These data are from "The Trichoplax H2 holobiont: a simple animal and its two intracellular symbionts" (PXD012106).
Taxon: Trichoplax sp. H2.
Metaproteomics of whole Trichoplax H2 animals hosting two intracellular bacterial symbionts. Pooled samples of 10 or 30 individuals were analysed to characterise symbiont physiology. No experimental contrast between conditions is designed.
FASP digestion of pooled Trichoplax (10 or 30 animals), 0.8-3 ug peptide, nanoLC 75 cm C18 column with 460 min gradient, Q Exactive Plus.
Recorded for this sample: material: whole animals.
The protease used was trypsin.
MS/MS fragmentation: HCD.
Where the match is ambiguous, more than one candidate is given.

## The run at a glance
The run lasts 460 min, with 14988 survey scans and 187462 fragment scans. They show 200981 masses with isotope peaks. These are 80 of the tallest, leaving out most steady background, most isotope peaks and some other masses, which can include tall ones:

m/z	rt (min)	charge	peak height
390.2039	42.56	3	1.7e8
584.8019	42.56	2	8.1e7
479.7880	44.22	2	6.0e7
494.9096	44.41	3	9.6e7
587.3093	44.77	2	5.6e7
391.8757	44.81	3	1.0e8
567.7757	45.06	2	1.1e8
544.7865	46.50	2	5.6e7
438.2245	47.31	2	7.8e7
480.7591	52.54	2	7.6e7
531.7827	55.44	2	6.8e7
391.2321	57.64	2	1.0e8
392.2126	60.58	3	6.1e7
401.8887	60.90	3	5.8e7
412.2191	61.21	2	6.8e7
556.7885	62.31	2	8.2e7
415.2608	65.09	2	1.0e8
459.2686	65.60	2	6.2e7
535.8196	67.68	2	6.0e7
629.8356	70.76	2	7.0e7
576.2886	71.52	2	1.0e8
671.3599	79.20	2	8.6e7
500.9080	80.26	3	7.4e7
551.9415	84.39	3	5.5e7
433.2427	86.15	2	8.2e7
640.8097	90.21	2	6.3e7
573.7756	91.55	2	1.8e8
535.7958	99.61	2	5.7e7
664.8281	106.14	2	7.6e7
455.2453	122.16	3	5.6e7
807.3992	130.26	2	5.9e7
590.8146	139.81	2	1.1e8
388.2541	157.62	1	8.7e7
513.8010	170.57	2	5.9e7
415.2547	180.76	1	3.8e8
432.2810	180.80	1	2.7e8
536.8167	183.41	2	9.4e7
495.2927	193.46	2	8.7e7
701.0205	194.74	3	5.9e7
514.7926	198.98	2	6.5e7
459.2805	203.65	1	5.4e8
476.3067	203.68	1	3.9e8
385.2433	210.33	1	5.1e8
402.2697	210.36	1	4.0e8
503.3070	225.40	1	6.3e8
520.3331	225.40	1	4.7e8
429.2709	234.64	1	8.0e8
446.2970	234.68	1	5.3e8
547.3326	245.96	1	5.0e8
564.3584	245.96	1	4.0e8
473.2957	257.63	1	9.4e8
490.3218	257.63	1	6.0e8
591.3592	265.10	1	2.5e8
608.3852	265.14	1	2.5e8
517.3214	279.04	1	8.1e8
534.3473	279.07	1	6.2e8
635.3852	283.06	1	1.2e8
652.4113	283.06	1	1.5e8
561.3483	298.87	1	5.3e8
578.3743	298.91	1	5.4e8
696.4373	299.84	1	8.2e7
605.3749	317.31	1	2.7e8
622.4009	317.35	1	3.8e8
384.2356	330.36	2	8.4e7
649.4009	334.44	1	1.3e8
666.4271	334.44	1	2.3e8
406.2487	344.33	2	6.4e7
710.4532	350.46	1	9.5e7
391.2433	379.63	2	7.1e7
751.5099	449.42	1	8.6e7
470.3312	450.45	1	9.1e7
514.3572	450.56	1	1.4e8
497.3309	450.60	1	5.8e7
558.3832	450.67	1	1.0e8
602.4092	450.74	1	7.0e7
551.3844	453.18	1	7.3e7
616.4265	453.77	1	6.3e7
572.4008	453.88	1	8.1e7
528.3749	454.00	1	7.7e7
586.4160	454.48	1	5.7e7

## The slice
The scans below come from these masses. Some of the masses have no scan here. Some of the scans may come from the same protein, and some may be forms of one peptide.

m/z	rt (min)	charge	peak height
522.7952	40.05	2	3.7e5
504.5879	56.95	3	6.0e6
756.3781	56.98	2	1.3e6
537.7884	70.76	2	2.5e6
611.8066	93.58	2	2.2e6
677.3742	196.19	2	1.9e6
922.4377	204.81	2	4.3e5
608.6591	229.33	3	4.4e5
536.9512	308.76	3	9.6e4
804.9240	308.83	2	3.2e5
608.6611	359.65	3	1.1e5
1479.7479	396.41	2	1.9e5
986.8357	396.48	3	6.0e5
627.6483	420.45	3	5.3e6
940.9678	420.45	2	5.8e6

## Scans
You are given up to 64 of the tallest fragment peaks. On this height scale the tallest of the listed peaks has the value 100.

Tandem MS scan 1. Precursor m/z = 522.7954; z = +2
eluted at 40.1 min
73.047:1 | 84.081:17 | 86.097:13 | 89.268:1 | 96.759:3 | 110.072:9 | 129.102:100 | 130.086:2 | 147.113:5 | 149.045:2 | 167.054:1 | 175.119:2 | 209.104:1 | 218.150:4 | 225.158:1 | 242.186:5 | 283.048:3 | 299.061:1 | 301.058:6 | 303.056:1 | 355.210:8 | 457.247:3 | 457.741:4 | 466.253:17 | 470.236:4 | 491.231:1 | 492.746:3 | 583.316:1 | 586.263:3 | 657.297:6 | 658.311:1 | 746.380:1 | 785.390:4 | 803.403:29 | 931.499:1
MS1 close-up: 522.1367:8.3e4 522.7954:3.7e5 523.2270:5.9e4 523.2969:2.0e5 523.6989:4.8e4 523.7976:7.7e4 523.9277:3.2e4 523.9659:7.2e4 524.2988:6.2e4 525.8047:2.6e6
Ions assigned: {"84.081": "imm(K-NH3)", "86.097": "imm(L/I)", "110.072": "imm(H)", "129.102": "y1-H2O", "130.086": "y1-NH3", "147.113": "y1", "209.104": "internal-HA", "218.150": "y2", "225.158": "b2-NH3", "242.186": "b2", "355.210": "y3", "457.247": "y8-H2O^2", "457.741": "y8-NH3^2", "466.253": "y8^2", "470.236": "y4", "583.316": "y5", "746.380": "y6", "785.390": "y7-H2O", "803.403": "y7", "931.499": "y8"}
Proposed peptide: IKGYIDHAK
Est. probability: 99%

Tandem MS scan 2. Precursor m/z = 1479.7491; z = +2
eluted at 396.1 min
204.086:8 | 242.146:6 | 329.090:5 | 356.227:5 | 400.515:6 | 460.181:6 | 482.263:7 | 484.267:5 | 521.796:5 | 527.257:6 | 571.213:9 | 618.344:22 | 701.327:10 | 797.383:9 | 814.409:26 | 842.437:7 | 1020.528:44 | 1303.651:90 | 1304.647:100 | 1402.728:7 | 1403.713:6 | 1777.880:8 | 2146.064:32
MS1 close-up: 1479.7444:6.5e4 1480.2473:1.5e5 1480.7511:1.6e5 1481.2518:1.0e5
Ions assigned: {"460.181": "internal-EC[+57.0215]GL", "482.263": "internal-PDGVI", "618.344": "y6", "701.327": "b6", "797.383": "b7-NH3", "814.409": "b7", "1020.528": "y10", "1303.651": "y13", "1304.647": "y13 iso1", "1402.728": "y14"}
Proposed peptide: ILQEC[+57.0215]GLPDGVINFVPADGPTFGDTVVK
Est. probability: 60%

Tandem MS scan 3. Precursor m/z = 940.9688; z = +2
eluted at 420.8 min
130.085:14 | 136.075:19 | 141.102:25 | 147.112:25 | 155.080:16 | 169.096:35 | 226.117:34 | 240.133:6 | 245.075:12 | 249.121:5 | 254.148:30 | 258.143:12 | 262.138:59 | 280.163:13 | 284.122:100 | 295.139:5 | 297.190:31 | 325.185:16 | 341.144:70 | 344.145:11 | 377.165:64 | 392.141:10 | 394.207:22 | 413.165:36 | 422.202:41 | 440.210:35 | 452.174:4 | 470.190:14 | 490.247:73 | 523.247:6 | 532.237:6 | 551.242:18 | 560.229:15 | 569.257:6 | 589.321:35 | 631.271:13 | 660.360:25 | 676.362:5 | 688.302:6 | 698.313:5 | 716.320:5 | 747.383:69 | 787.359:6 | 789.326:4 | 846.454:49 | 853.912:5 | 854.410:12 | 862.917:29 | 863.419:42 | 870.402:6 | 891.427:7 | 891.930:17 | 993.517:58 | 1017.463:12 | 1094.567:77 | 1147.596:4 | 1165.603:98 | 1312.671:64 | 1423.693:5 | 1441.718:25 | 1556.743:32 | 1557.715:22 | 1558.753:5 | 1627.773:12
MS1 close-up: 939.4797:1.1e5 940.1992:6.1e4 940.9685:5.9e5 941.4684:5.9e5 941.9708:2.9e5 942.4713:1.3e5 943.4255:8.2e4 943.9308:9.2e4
Ions assigned: {"130.085": "y1-NH3", "141.102": "internal-PA-CO", "147.112": "y1", "155.080": "internal-GP", "169.096": "internal-PA", "226.117": "internal-GPA", "240.133": "internal-VSA-H2O", "245.075": "internal-DE", "249.121": "internal-TF", "254.148": "b3", "258.143": "internal-VSA", "262.138": "y2", "284.122": "internal-PAD", "297.190": "a4", "325.185": "b4", "341.144": "internal-GPAD", "344.145": "internal-IDD", "377.165": "y3", "392.141": "internal-DEF", "413.165": "internal-PADE", "422.202": "b5-H2O", "440.210": "b5", "490.247": "y4", "551.242": "b6-H2O", "560.229": "internal-PADEF", "569.257": "b6", "589.321": "y5", "631.271": "internal-PADEFA", "698.313": "b7-H2O", "716.320": "b7", "747.383": "y7", "787.359": "b8", "846.454": "y8", "853.912": "y16-H2O^2", "854.410": "y16-NH3^2", "862.917": "y16^2", "863.419": "y16^2 iso1", "870.402": "b9-H2O", "891.427": "y17^2", "993.517": "y9", "1017.463": "b10-H2O", "1094.567": "y10", "1147.596": "y11-H2O", "1165.603": "y11", "1312.671": "y12", "1423.693": "y13-H2O", "1441.718": "y13", "1556.743": "y14", "1627.773": "y15"}
Proposed peptide: VGPADEFATFVSAVIDDK
Est. probability: 99%

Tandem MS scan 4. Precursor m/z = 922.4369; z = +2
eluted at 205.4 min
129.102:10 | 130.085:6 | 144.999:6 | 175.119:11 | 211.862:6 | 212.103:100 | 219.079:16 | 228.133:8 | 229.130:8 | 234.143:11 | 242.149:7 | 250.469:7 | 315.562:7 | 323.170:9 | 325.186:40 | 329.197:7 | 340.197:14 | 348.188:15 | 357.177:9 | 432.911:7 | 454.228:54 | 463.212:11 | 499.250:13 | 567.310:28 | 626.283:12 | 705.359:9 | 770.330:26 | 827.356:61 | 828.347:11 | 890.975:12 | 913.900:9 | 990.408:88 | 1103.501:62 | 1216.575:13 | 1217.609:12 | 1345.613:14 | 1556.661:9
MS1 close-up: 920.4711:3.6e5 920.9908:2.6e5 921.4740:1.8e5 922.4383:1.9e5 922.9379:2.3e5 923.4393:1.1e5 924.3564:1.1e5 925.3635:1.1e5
Ions assigned: {"129.102": "y1-H2O", "130.085": "y1-NH3", "212.103": "internal-PN", "228.133": "internal-NL", "234.143": "y2", "325.186": "internal-PNL", "348.188": "y3", "357.177": "internal-NLE", "454.228": "internal-PNLE", "463.212": "y4", "499.250": "b5", "567.310": "internal-PNLEI", "626.283": "y5", "770.330": "y7", "827.356": "y8", "990.408": "y9", "1103.501": "y10", "1216.575": "y11", "1345.613": "y12"}
Proposed peptide: SSPNLEIIYGGSYDNSK
Est. probability: 99%

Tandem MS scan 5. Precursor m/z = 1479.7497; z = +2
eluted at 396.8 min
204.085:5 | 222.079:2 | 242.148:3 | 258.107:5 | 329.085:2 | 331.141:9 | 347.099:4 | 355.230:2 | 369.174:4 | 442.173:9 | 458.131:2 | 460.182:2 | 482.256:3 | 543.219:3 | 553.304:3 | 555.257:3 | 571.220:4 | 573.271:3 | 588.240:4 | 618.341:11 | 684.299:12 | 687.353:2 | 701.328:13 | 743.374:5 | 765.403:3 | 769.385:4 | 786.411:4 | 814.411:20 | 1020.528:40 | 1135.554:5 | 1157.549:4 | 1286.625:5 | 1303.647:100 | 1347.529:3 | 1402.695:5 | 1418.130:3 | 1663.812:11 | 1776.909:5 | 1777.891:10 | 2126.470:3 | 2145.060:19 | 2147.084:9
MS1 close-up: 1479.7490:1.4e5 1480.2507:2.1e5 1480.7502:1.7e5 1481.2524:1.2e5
Ions assigned: {"242.148": "internal-LQ", "258.107": "internal-QE", "331.141": "internal-C[+57.0215]GL", "347.099": "internal-EC[+57.0215]G", "355.230": "b3", "369.174": "internal-PDGV", "460.182": "internal-EC[+57.0215]GL", "482.256": "internal-PDGVI", "618.341": "y6", "684.299": "b6-NH3", "701.328": "b6", "765.403": "y7", "786.411": "a7", "814.411": "b7", "1020.528": "y10", "1135.554": "y11", "1286.625": "y13-NH3", "1303.647": "y13", "1402.695": "y14", "1663.812": "y16", "1776.909": "y17", "2145.060": "y21"}
Proposed peptide: ILQEC[+57.0215]GLPDGVINFVPADGPTFGDTVVK
Est. probability: 90%

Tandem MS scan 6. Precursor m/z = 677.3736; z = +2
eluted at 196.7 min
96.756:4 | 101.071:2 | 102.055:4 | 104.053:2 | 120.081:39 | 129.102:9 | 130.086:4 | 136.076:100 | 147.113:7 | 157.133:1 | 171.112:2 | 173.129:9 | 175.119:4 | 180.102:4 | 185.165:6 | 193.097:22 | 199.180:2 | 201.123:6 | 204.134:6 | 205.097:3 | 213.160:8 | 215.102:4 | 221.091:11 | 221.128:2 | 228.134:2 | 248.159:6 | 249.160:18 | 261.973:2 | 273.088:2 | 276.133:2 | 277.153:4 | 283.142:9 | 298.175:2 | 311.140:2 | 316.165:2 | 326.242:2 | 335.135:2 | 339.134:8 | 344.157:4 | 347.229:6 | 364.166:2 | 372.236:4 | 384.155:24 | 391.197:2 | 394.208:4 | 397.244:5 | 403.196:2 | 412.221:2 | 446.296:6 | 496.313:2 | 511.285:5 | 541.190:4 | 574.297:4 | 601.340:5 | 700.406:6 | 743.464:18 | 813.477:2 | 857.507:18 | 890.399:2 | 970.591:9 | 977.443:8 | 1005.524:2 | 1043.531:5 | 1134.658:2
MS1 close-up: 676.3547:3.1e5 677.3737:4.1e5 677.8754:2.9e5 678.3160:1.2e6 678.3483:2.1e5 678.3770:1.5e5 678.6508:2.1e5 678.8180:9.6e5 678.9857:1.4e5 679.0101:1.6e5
Ions assigned: {"129.102": "y1-H2O", "130.086": "y1-NH3", "136.076": "imm(Y)", "147.113": "y1", "173.129": "internal-TV-CO", "193.097": "a2", "201.123": "internal-TV", "221.091": "b2", "228.134": "internal-IN", "248.159": "y2", "249.160": "internal-YI-CO", "277.153": "internal-YI", "298.175": "internal-PTV", "347.229": "y3", "372.236": "y7^2", "384.155": "b3", "391.197": "internal-YIN", "397.244": "internal-PTVV", "412.221": "internal-NPTV", "446.296": "y4", "496.313": "internal-PTVVV", "743.464": "y7", "857.507": "y8", "970.591": "y9"}
Proposed peptide: GYYINPTVVVTK
Est. probability: 99%

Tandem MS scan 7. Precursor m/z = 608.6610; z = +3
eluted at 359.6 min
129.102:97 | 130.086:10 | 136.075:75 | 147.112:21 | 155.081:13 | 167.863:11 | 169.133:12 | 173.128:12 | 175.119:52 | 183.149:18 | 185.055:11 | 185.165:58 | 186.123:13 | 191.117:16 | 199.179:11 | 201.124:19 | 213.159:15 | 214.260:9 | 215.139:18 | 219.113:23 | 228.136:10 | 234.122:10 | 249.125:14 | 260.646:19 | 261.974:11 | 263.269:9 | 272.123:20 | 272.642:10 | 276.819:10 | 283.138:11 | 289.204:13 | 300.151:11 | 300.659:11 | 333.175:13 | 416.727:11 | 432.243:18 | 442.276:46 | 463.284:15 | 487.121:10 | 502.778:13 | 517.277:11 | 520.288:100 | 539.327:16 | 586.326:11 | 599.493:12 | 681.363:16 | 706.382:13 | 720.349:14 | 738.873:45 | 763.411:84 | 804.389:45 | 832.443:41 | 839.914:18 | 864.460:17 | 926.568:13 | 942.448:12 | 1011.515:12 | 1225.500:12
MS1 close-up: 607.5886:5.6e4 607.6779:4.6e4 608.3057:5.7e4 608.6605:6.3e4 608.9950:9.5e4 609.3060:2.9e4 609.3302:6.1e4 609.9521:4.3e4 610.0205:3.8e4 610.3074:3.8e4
Ions assigned: {"175.119": "y1", "260.646": "y4^2", "520.288": "y4", "586.326": "b6", "706.382": "y6", "763.411": "y7", "864.460": "y8", "1011.515": "y9"}
Proposed peptide: SKDLAAINFTGSVPTFR
Est. probability: 90%

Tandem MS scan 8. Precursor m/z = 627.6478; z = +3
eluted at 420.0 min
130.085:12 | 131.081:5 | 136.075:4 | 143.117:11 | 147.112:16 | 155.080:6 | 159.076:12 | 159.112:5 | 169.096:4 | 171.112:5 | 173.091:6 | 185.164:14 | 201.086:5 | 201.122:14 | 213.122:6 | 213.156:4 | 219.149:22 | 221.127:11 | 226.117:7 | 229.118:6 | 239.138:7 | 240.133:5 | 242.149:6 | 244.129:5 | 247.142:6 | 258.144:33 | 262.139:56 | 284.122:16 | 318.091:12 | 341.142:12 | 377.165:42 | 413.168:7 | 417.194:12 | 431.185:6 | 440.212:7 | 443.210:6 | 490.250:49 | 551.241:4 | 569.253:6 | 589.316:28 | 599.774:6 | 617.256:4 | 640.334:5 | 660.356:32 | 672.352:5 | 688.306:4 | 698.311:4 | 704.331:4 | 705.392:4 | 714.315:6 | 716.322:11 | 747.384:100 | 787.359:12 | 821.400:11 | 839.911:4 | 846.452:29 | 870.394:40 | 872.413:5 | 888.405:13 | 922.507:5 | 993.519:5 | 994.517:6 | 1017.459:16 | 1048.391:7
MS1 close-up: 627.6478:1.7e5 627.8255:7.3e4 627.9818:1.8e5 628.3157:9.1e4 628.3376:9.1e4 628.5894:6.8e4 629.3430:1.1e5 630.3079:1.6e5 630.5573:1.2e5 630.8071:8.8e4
The same neutral mass as scan 3, at another charge. Shared peaks include scan 3's y1, y2, y3, y4, y5, y7, y8 and y9.
Ions assigned: {"130.085": "y1-NH3", "131.081": "internal-SA-CO", "143.117": "internal-AV-CO", "147.112": "y1", "155.080": "internal-GP", "159.076": "internal-SA", "169.096": "internal-PA", "171.112": "internal-AV", "173.091": "internal-AT", "201.122": "internal-ID-CO", "219.149": "internal-FV-CO", "226.117": "internal-GPA", "229.118": "internal-ID", "240.133": "internal-VSA-H2O", "244.129": "y2-H2O", "247.142": "internal-FV", "258.144": "internal-VSA", "262.139": "y2", "284.122": "internal-PAD", "341.142": "internal-GPAD", "377.165": "y3", "413.168": "internal-PADE", "440.212": "b5", "443.210": "internal-VIDD", "490.250": "y4", "551.241": "b6-H2O", "569.253": "b6", "589.316": "y5", "660.356": "y6", "698.311": "b7-H2O", "716.322": "b7", "747.384": "y7", "787.359": "b8", "846.452": "y8", "870.394": "b9-H2O", "888.405": "b9", "993.519": "y9", "994.517": "y9 iso1", "1017.459": "b10-H2O"}
Proposed peptide: VGPADEFATFVSAVIDDK
Est. probability: 99%

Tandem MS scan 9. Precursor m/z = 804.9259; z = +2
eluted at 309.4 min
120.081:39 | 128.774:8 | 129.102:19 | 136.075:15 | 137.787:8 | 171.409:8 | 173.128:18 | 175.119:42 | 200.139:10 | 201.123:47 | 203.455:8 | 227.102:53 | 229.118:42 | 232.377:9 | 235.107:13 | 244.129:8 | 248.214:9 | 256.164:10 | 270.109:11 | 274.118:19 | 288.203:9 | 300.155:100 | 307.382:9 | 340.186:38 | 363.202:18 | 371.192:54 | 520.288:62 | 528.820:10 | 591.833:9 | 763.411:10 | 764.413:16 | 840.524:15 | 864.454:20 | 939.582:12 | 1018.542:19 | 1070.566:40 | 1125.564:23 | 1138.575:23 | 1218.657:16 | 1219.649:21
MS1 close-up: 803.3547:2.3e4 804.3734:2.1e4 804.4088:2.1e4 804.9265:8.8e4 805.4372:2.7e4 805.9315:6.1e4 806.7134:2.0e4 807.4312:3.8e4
Compared with scan 7, the neutral mass is about 215.12 Da lighter. Shared peaks include that scan's y1, y4, y7 and y8. Shifted by that mass: scan 7's b6 to 371.192 (b4 here).
Ions assigned: {"120.081": "imm(F)", "175.119": "y1", "201.123": "a2", "229.118": "b2", "244.129": "internal-GSV", "256.164": "internal-LAA", "300.155": "b3", "371.192": "b4", "520.288": "y4", "763.411": "y7", "864.454": "y8", "1125.564": "y10"}
Proposed peptide: DLAAINFTGSVPTFR
Est. probability: 99%

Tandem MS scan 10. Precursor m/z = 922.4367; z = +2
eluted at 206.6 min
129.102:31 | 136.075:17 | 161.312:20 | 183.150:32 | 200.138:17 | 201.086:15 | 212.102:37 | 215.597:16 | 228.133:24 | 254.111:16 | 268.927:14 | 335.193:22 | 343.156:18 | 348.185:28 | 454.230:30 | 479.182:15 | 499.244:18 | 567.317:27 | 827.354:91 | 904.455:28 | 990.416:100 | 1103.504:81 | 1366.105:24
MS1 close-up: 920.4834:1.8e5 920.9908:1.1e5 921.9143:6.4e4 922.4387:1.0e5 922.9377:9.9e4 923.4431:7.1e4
The same precursor as scan 4. The peaks in common include that scan's b5, y3, y8, y9 and y10.
Ions assigned: {"129.102": "y1-H2O", "136.075": "imm(Y)", "200.138": "internal-NL-CO", "212.102": "internal-PN", "228.133": "internal-NL", "254.111": "b3-H2O", "348.185": "y3", "454.230": "internal-PNLE", "499.244": "b5", "567.317": "internal-PNLEI", "827.354": "y8", "990.416": "y9", "1103.504": "y10"}
Proposed peptide: SSPNLEIIYGGSYDNSK
Est. probability: 90%

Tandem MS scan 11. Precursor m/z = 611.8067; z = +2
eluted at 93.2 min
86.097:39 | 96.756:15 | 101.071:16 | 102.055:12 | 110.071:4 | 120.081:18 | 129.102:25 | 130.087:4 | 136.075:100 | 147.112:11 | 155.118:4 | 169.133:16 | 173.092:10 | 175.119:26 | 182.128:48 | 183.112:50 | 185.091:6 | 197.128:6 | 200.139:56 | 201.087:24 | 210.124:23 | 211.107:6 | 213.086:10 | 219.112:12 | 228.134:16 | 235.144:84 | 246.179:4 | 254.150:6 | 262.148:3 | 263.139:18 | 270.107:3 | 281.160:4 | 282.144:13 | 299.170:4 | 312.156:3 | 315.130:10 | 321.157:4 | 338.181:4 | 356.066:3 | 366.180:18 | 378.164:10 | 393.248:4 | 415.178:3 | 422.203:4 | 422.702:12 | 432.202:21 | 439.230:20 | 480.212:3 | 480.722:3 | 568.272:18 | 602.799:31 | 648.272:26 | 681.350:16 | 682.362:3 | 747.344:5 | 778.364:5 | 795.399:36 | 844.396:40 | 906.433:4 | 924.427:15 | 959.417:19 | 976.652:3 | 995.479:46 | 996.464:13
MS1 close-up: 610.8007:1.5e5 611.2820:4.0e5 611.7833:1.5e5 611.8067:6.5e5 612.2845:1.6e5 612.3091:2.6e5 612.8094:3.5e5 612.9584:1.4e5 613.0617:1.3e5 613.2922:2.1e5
Ions assigned: {"86.097": "imm(L/I)", "101.071": "a1", "102.055": "imm(E)", "136.075": "imm(Y)", "173.092": "internal-AE-CO", "175.119": "y1", "200.139": "a2", "201.087": "internal-AE", "210.124": "b2-H2O", "211.107": "b2-NH3", "228.134": "b2", "281.160": "b3-H2O", "282.144": "b3-NH3", "299.170": "b3", "315.130": "internal-AEN", "321.157": "y2-NH3", "338.181": "y2", "422.203": "y3-NH3", "439.230": "y3", "568.272": "y4", "602.799": "precursor-H2O^2", "681.350": "y5", "795.399": "y6", "906.433": "y7-H2O", "995.479": "y8"}
Proposed peptide: QVAENLETYR
Est. probability: 99%

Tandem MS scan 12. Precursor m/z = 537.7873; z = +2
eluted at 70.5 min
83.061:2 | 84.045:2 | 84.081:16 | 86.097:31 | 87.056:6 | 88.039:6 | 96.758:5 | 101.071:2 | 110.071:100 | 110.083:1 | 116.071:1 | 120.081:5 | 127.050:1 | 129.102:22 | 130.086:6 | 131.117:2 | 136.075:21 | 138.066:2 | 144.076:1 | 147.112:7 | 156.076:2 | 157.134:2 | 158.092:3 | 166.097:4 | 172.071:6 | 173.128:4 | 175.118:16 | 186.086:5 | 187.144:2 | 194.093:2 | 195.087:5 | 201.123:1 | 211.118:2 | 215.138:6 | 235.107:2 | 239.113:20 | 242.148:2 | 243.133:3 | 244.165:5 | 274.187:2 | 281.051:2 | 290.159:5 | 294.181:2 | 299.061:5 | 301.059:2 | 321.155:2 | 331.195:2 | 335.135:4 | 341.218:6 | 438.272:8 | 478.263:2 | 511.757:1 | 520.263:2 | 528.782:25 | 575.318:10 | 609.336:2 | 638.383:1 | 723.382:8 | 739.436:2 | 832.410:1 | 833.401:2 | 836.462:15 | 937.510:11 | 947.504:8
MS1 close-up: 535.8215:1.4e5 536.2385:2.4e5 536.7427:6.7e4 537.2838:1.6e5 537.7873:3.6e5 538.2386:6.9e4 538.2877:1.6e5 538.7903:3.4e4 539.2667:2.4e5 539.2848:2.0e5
Ions assigned: {"86.097": "imm(L/I)", "87.056": "imm(N)", "110.071": "imm(H)", "136.075": "imm(Y)", "158.092": "y1-NH3", "173.128": "internal-LS-CO", "175.118": "y1", "186.086": "internal-NA", "187.144": "internal-TL-CO", "201.123": "internal-LS", "211.118": "a2", "215.138": "internal-TL", "239.113": "b2", "321.155": "y2-NH3", "528.782": "precursor-H2O^2", "609.336": "y5", "723.382": "y6", "836.462": "y7", "937.510": "y8"}
Proposed peptide: HTLNALSYR
Est. probability: 99%

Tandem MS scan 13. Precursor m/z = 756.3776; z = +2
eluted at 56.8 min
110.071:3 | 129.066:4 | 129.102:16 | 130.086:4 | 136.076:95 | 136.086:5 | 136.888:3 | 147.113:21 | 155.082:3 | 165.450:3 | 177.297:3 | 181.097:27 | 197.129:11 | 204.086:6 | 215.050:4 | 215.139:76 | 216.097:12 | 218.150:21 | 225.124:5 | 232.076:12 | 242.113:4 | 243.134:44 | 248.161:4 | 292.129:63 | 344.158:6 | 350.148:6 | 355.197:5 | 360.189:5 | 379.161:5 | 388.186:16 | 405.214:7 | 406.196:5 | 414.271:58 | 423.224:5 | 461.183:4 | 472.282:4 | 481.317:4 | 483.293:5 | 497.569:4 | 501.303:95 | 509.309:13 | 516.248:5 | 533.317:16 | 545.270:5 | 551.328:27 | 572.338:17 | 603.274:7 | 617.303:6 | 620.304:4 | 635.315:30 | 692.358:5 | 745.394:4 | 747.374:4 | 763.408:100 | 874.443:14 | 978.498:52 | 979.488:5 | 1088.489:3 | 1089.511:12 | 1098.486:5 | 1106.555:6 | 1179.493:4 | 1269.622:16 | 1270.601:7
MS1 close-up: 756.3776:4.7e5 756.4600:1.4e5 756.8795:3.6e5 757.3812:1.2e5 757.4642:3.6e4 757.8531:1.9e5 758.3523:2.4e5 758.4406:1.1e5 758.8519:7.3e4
Ions assigned: {"110.071": "imm(H)", "129.102": "y1-H2O", "130.086": "y1-NH3", "136.076": "imm(Y)", "147.113": "y1", "197.129": "internal-PV", "215.139": "a2", "216.097": "internal-QS", "218.150": "y2", "225.124": "b2-H2O", "243.134": "b2", "292.129": "internal-YQ", "344.158": "internal-QSQ", "350.148": "internal-PDH", "379.161": "internal-YQS", "388.186": "b3-H2O", "405.214": "internal-IYQ", "406.196": "b3", "414.271": "y4", "516.248": "b4-H2O", "545.270": "y10-NH3^2", "551.328": "y5", "603.274": "b5-H2O", "617.303": "internal-PDHPVA", "635.315": "y11^2", "745.394": "y7-H2O", "747.374": "precursor-H2O^2", "763.408": "y7", "874.443": "y8-NH3", "978.498": "y9", "1098.486": "b9", "1106.555": "y10", "1269.622": "y11"}
Proposed peptide: EIYQSQPDHPVAK
Est. probability: 99%

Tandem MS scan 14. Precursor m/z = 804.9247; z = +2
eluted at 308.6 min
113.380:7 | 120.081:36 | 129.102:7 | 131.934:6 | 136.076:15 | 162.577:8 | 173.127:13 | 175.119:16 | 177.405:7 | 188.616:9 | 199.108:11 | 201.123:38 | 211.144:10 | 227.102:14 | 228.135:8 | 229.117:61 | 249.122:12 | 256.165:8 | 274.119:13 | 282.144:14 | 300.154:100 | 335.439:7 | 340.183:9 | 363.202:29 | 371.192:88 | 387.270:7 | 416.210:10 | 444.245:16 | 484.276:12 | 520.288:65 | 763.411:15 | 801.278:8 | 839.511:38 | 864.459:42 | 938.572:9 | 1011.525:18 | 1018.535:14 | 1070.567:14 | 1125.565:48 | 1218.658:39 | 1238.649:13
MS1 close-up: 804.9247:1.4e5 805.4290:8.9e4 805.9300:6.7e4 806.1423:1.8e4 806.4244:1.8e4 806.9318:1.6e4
The same precursor as scan 9. Shared peaks include that scan's b2, b3, b4, y1, y4, y7, y8 and y10.
Ions assigned: {"120.081": "imm(F)", "175.119": "y1", "199.108": "internal-PT", "201.123": "a2", "228.135": "internal-IN", "229.117": "b2", "249.122": "internal-FT", "256.165": "internal-LAA", "282.144": "b3-H2O", "300.154": "b3", "371.192": "b4", "484.276": "b5", "520.288": "y4", "763.411": "y7", "864.459": "y8", "1011.525": "y9", "1125.565": "y10", "1238.649": "y11"}
Proposed peptide: DLAAINFTGSVPTFR
Est. probability: 99%

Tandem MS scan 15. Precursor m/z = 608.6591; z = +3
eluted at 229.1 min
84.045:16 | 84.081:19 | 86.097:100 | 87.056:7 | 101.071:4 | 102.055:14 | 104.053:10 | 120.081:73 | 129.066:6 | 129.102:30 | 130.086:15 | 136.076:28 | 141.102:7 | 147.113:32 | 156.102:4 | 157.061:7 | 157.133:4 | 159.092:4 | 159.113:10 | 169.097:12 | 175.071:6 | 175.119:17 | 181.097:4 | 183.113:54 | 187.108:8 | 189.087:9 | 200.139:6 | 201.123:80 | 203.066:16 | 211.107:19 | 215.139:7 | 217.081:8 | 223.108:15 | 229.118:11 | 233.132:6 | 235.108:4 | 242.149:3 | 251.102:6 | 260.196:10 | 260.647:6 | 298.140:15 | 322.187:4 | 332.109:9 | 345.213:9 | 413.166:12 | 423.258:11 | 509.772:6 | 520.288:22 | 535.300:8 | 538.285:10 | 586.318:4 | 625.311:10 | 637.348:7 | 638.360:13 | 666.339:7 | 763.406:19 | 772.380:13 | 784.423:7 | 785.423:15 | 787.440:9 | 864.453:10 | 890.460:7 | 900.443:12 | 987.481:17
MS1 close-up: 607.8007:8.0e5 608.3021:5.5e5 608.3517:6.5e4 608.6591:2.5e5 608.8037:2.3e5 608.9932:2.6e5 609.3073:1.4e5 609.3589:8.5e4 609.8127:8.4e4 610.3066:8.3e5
Same precursor as scan 7, but 131 min earlier. The peaks in common include that scan's b6, y1, y4, y4^2, y7 and y8.
Ions assigned: {"84.081": "imm(K-NH3)", "86.097": "imm(L/I)", "87.056": "imm(N)", "120.081": "imm(F)", "175.119": "y1", "260.647": "y4^2", "322.187": "y2", "520.288": "y4", "586.318": "b6", "763.406": "y7", "864.453": "y8"}
Proposed peptide: SKDLAAINFTGSVPTFR
Est. probability: 90%

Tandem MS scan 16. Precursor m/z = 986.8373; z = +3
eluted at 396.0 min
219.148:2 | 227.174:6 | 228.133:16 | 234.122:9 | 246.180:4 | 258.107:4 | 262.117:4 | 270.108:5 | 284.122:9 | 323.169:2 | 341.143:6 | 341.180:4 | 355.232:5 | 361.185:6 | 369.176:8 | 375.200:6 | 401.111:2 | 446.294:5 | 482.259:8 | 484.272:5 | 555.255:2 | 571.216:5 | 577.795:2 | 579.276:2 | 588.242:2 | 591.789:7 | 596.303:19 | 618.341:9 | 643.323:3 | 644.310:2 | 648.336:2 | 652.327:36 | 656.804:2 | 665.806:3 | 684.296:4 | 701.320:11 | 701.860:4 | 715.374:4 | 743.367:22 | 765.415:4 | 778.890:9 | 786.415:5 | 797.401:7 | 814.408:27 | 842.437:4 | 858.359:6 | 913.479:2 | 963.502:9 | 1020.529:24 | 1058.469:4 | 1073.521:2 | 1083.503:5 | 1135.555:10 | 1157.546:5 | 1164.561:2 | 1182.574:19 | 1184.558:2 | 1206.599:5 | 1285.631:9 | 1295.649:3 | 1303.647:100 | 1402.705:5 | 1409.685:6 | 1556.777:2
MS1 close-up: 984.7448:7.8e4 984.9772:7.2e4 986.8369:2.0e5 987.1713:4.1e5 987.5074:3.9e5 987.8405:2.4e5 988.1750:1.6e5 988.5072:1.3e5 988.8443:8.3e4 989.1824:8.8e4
Same neutral mass as scan 5, in a different charge state. Recurring here: that scan's b6, b7, y6, y7, y10, y11, y13 and y14.
Ions assigned: {"227.174": "b2", "228.133": "internal-IN", "234.122": "internal-NF-CO", "246.180": "y2", "258.107": "internal-QE", "262.117": "internal-NF", "270.108": "internal-PDG", "284.122": "internal-PAD", "341.143": "internal-PADG", "355.232": "b3", "361.185": "internal-NFV", "369.176": "internal-PDGV", "375.200": "internal-INF", "446.294": "y4", "482.259": "y9^2", "484.272": "b4", "596.303": "internal-PDGVIN", "618.341": "y6", "643.323": "y13-H2O^2", "644.310": "b5", "652.327": "y13^2", "684.296": "b6-NH3", "701.320": "b6", "701.860": "y14^2", "765.415": "y7", "786.415": "a7", "814.408": "b7", "963.502": "y9", "1020.529": "y10", "1083.503": "b10", "1135.555": "y11", "1164.561": "b11-H2O", "1182.574": "b11", "1206.599": "y12", "1285.631": "y13-H2O", "1295.649": "b12", "1303.647": "y13", "1402.705": "y14", "1409.685": "b13", "1556.777": "b14"}
Proposed peptide: ILQEC[+57.0215]GLPDGVINFVPADGPTFGDTVVK
Est. probability: 99%

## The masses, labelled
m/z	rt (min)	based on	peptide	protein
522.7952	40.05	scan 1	IKGYIDHAK	Multifunctional fusion protein (B3S075)
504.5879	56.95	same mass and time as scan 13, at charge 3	EIYQSQPDHPVAK	Multifunctional fusion protein (B3S075)
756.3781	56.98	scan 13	EIYQSQPDHPVAK	Multifunctional fusion protein (B3S075)
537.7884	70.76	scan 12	HTLNALSYR	Multifunctional fusion protein (B3S075)
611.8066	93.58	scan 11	QVAENLETYR	Multifunctional fusion protein (B3S075)
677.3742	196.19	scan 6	GYYINPTVVVTK	Multifunctional fusion protein (B3S075)
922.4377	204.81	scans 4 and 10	SSPNLEIIYGGSYDNSK	Multifunctional fusion protein (B3S075)
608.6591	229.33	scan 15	SKDLAAINFTGSVPTFR	Multifunctional fusion protein (B3S075)
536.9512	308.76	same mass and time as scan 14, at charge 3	DLAAINFTGSVPTFR	Multifunctional fusion protein (B3S075)
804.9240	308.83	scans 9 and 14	DLAAINFTGSVPTFR	Multifunctional fusion protein (B3S075)
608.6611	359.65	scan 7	SKDLAAINFTGSVPTFR	Multifunctional fusion protein (B3S075)
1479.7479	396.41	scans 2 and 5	ILQEC[+57.0215]GLPDGVINFVPADGPTFGDTVVK	Multifunctional fusion protein (B3S075)
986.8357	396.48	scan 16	ILQEC[+57.0215]GLPDGVINFVPADGPTFGDTVVK	Multifunctional fusion protein (B3S075)
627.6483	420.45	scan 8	VGPADEFATFVSAVIDDK	Multifunctional fusion protein (B3S075)
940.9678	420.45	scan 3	VGPADEFATFVSAVIDDK	Multifunctional fusion protein (B3S075)

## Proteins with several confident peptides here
- Scans 1, 3, 4, 5, 6, 7, 8, 9, 10, 11, 12, 13, 14, 15 and 16: 10 peptides of Multifunctional fusion protein (TRIADDRAFT_26837, B3S075, Trichoplax adhaerens). These scans cover residues 149-170, 220-264, 269-278, 349-366 and 371-408 of its 535 residues. Scan 2 may belong here too.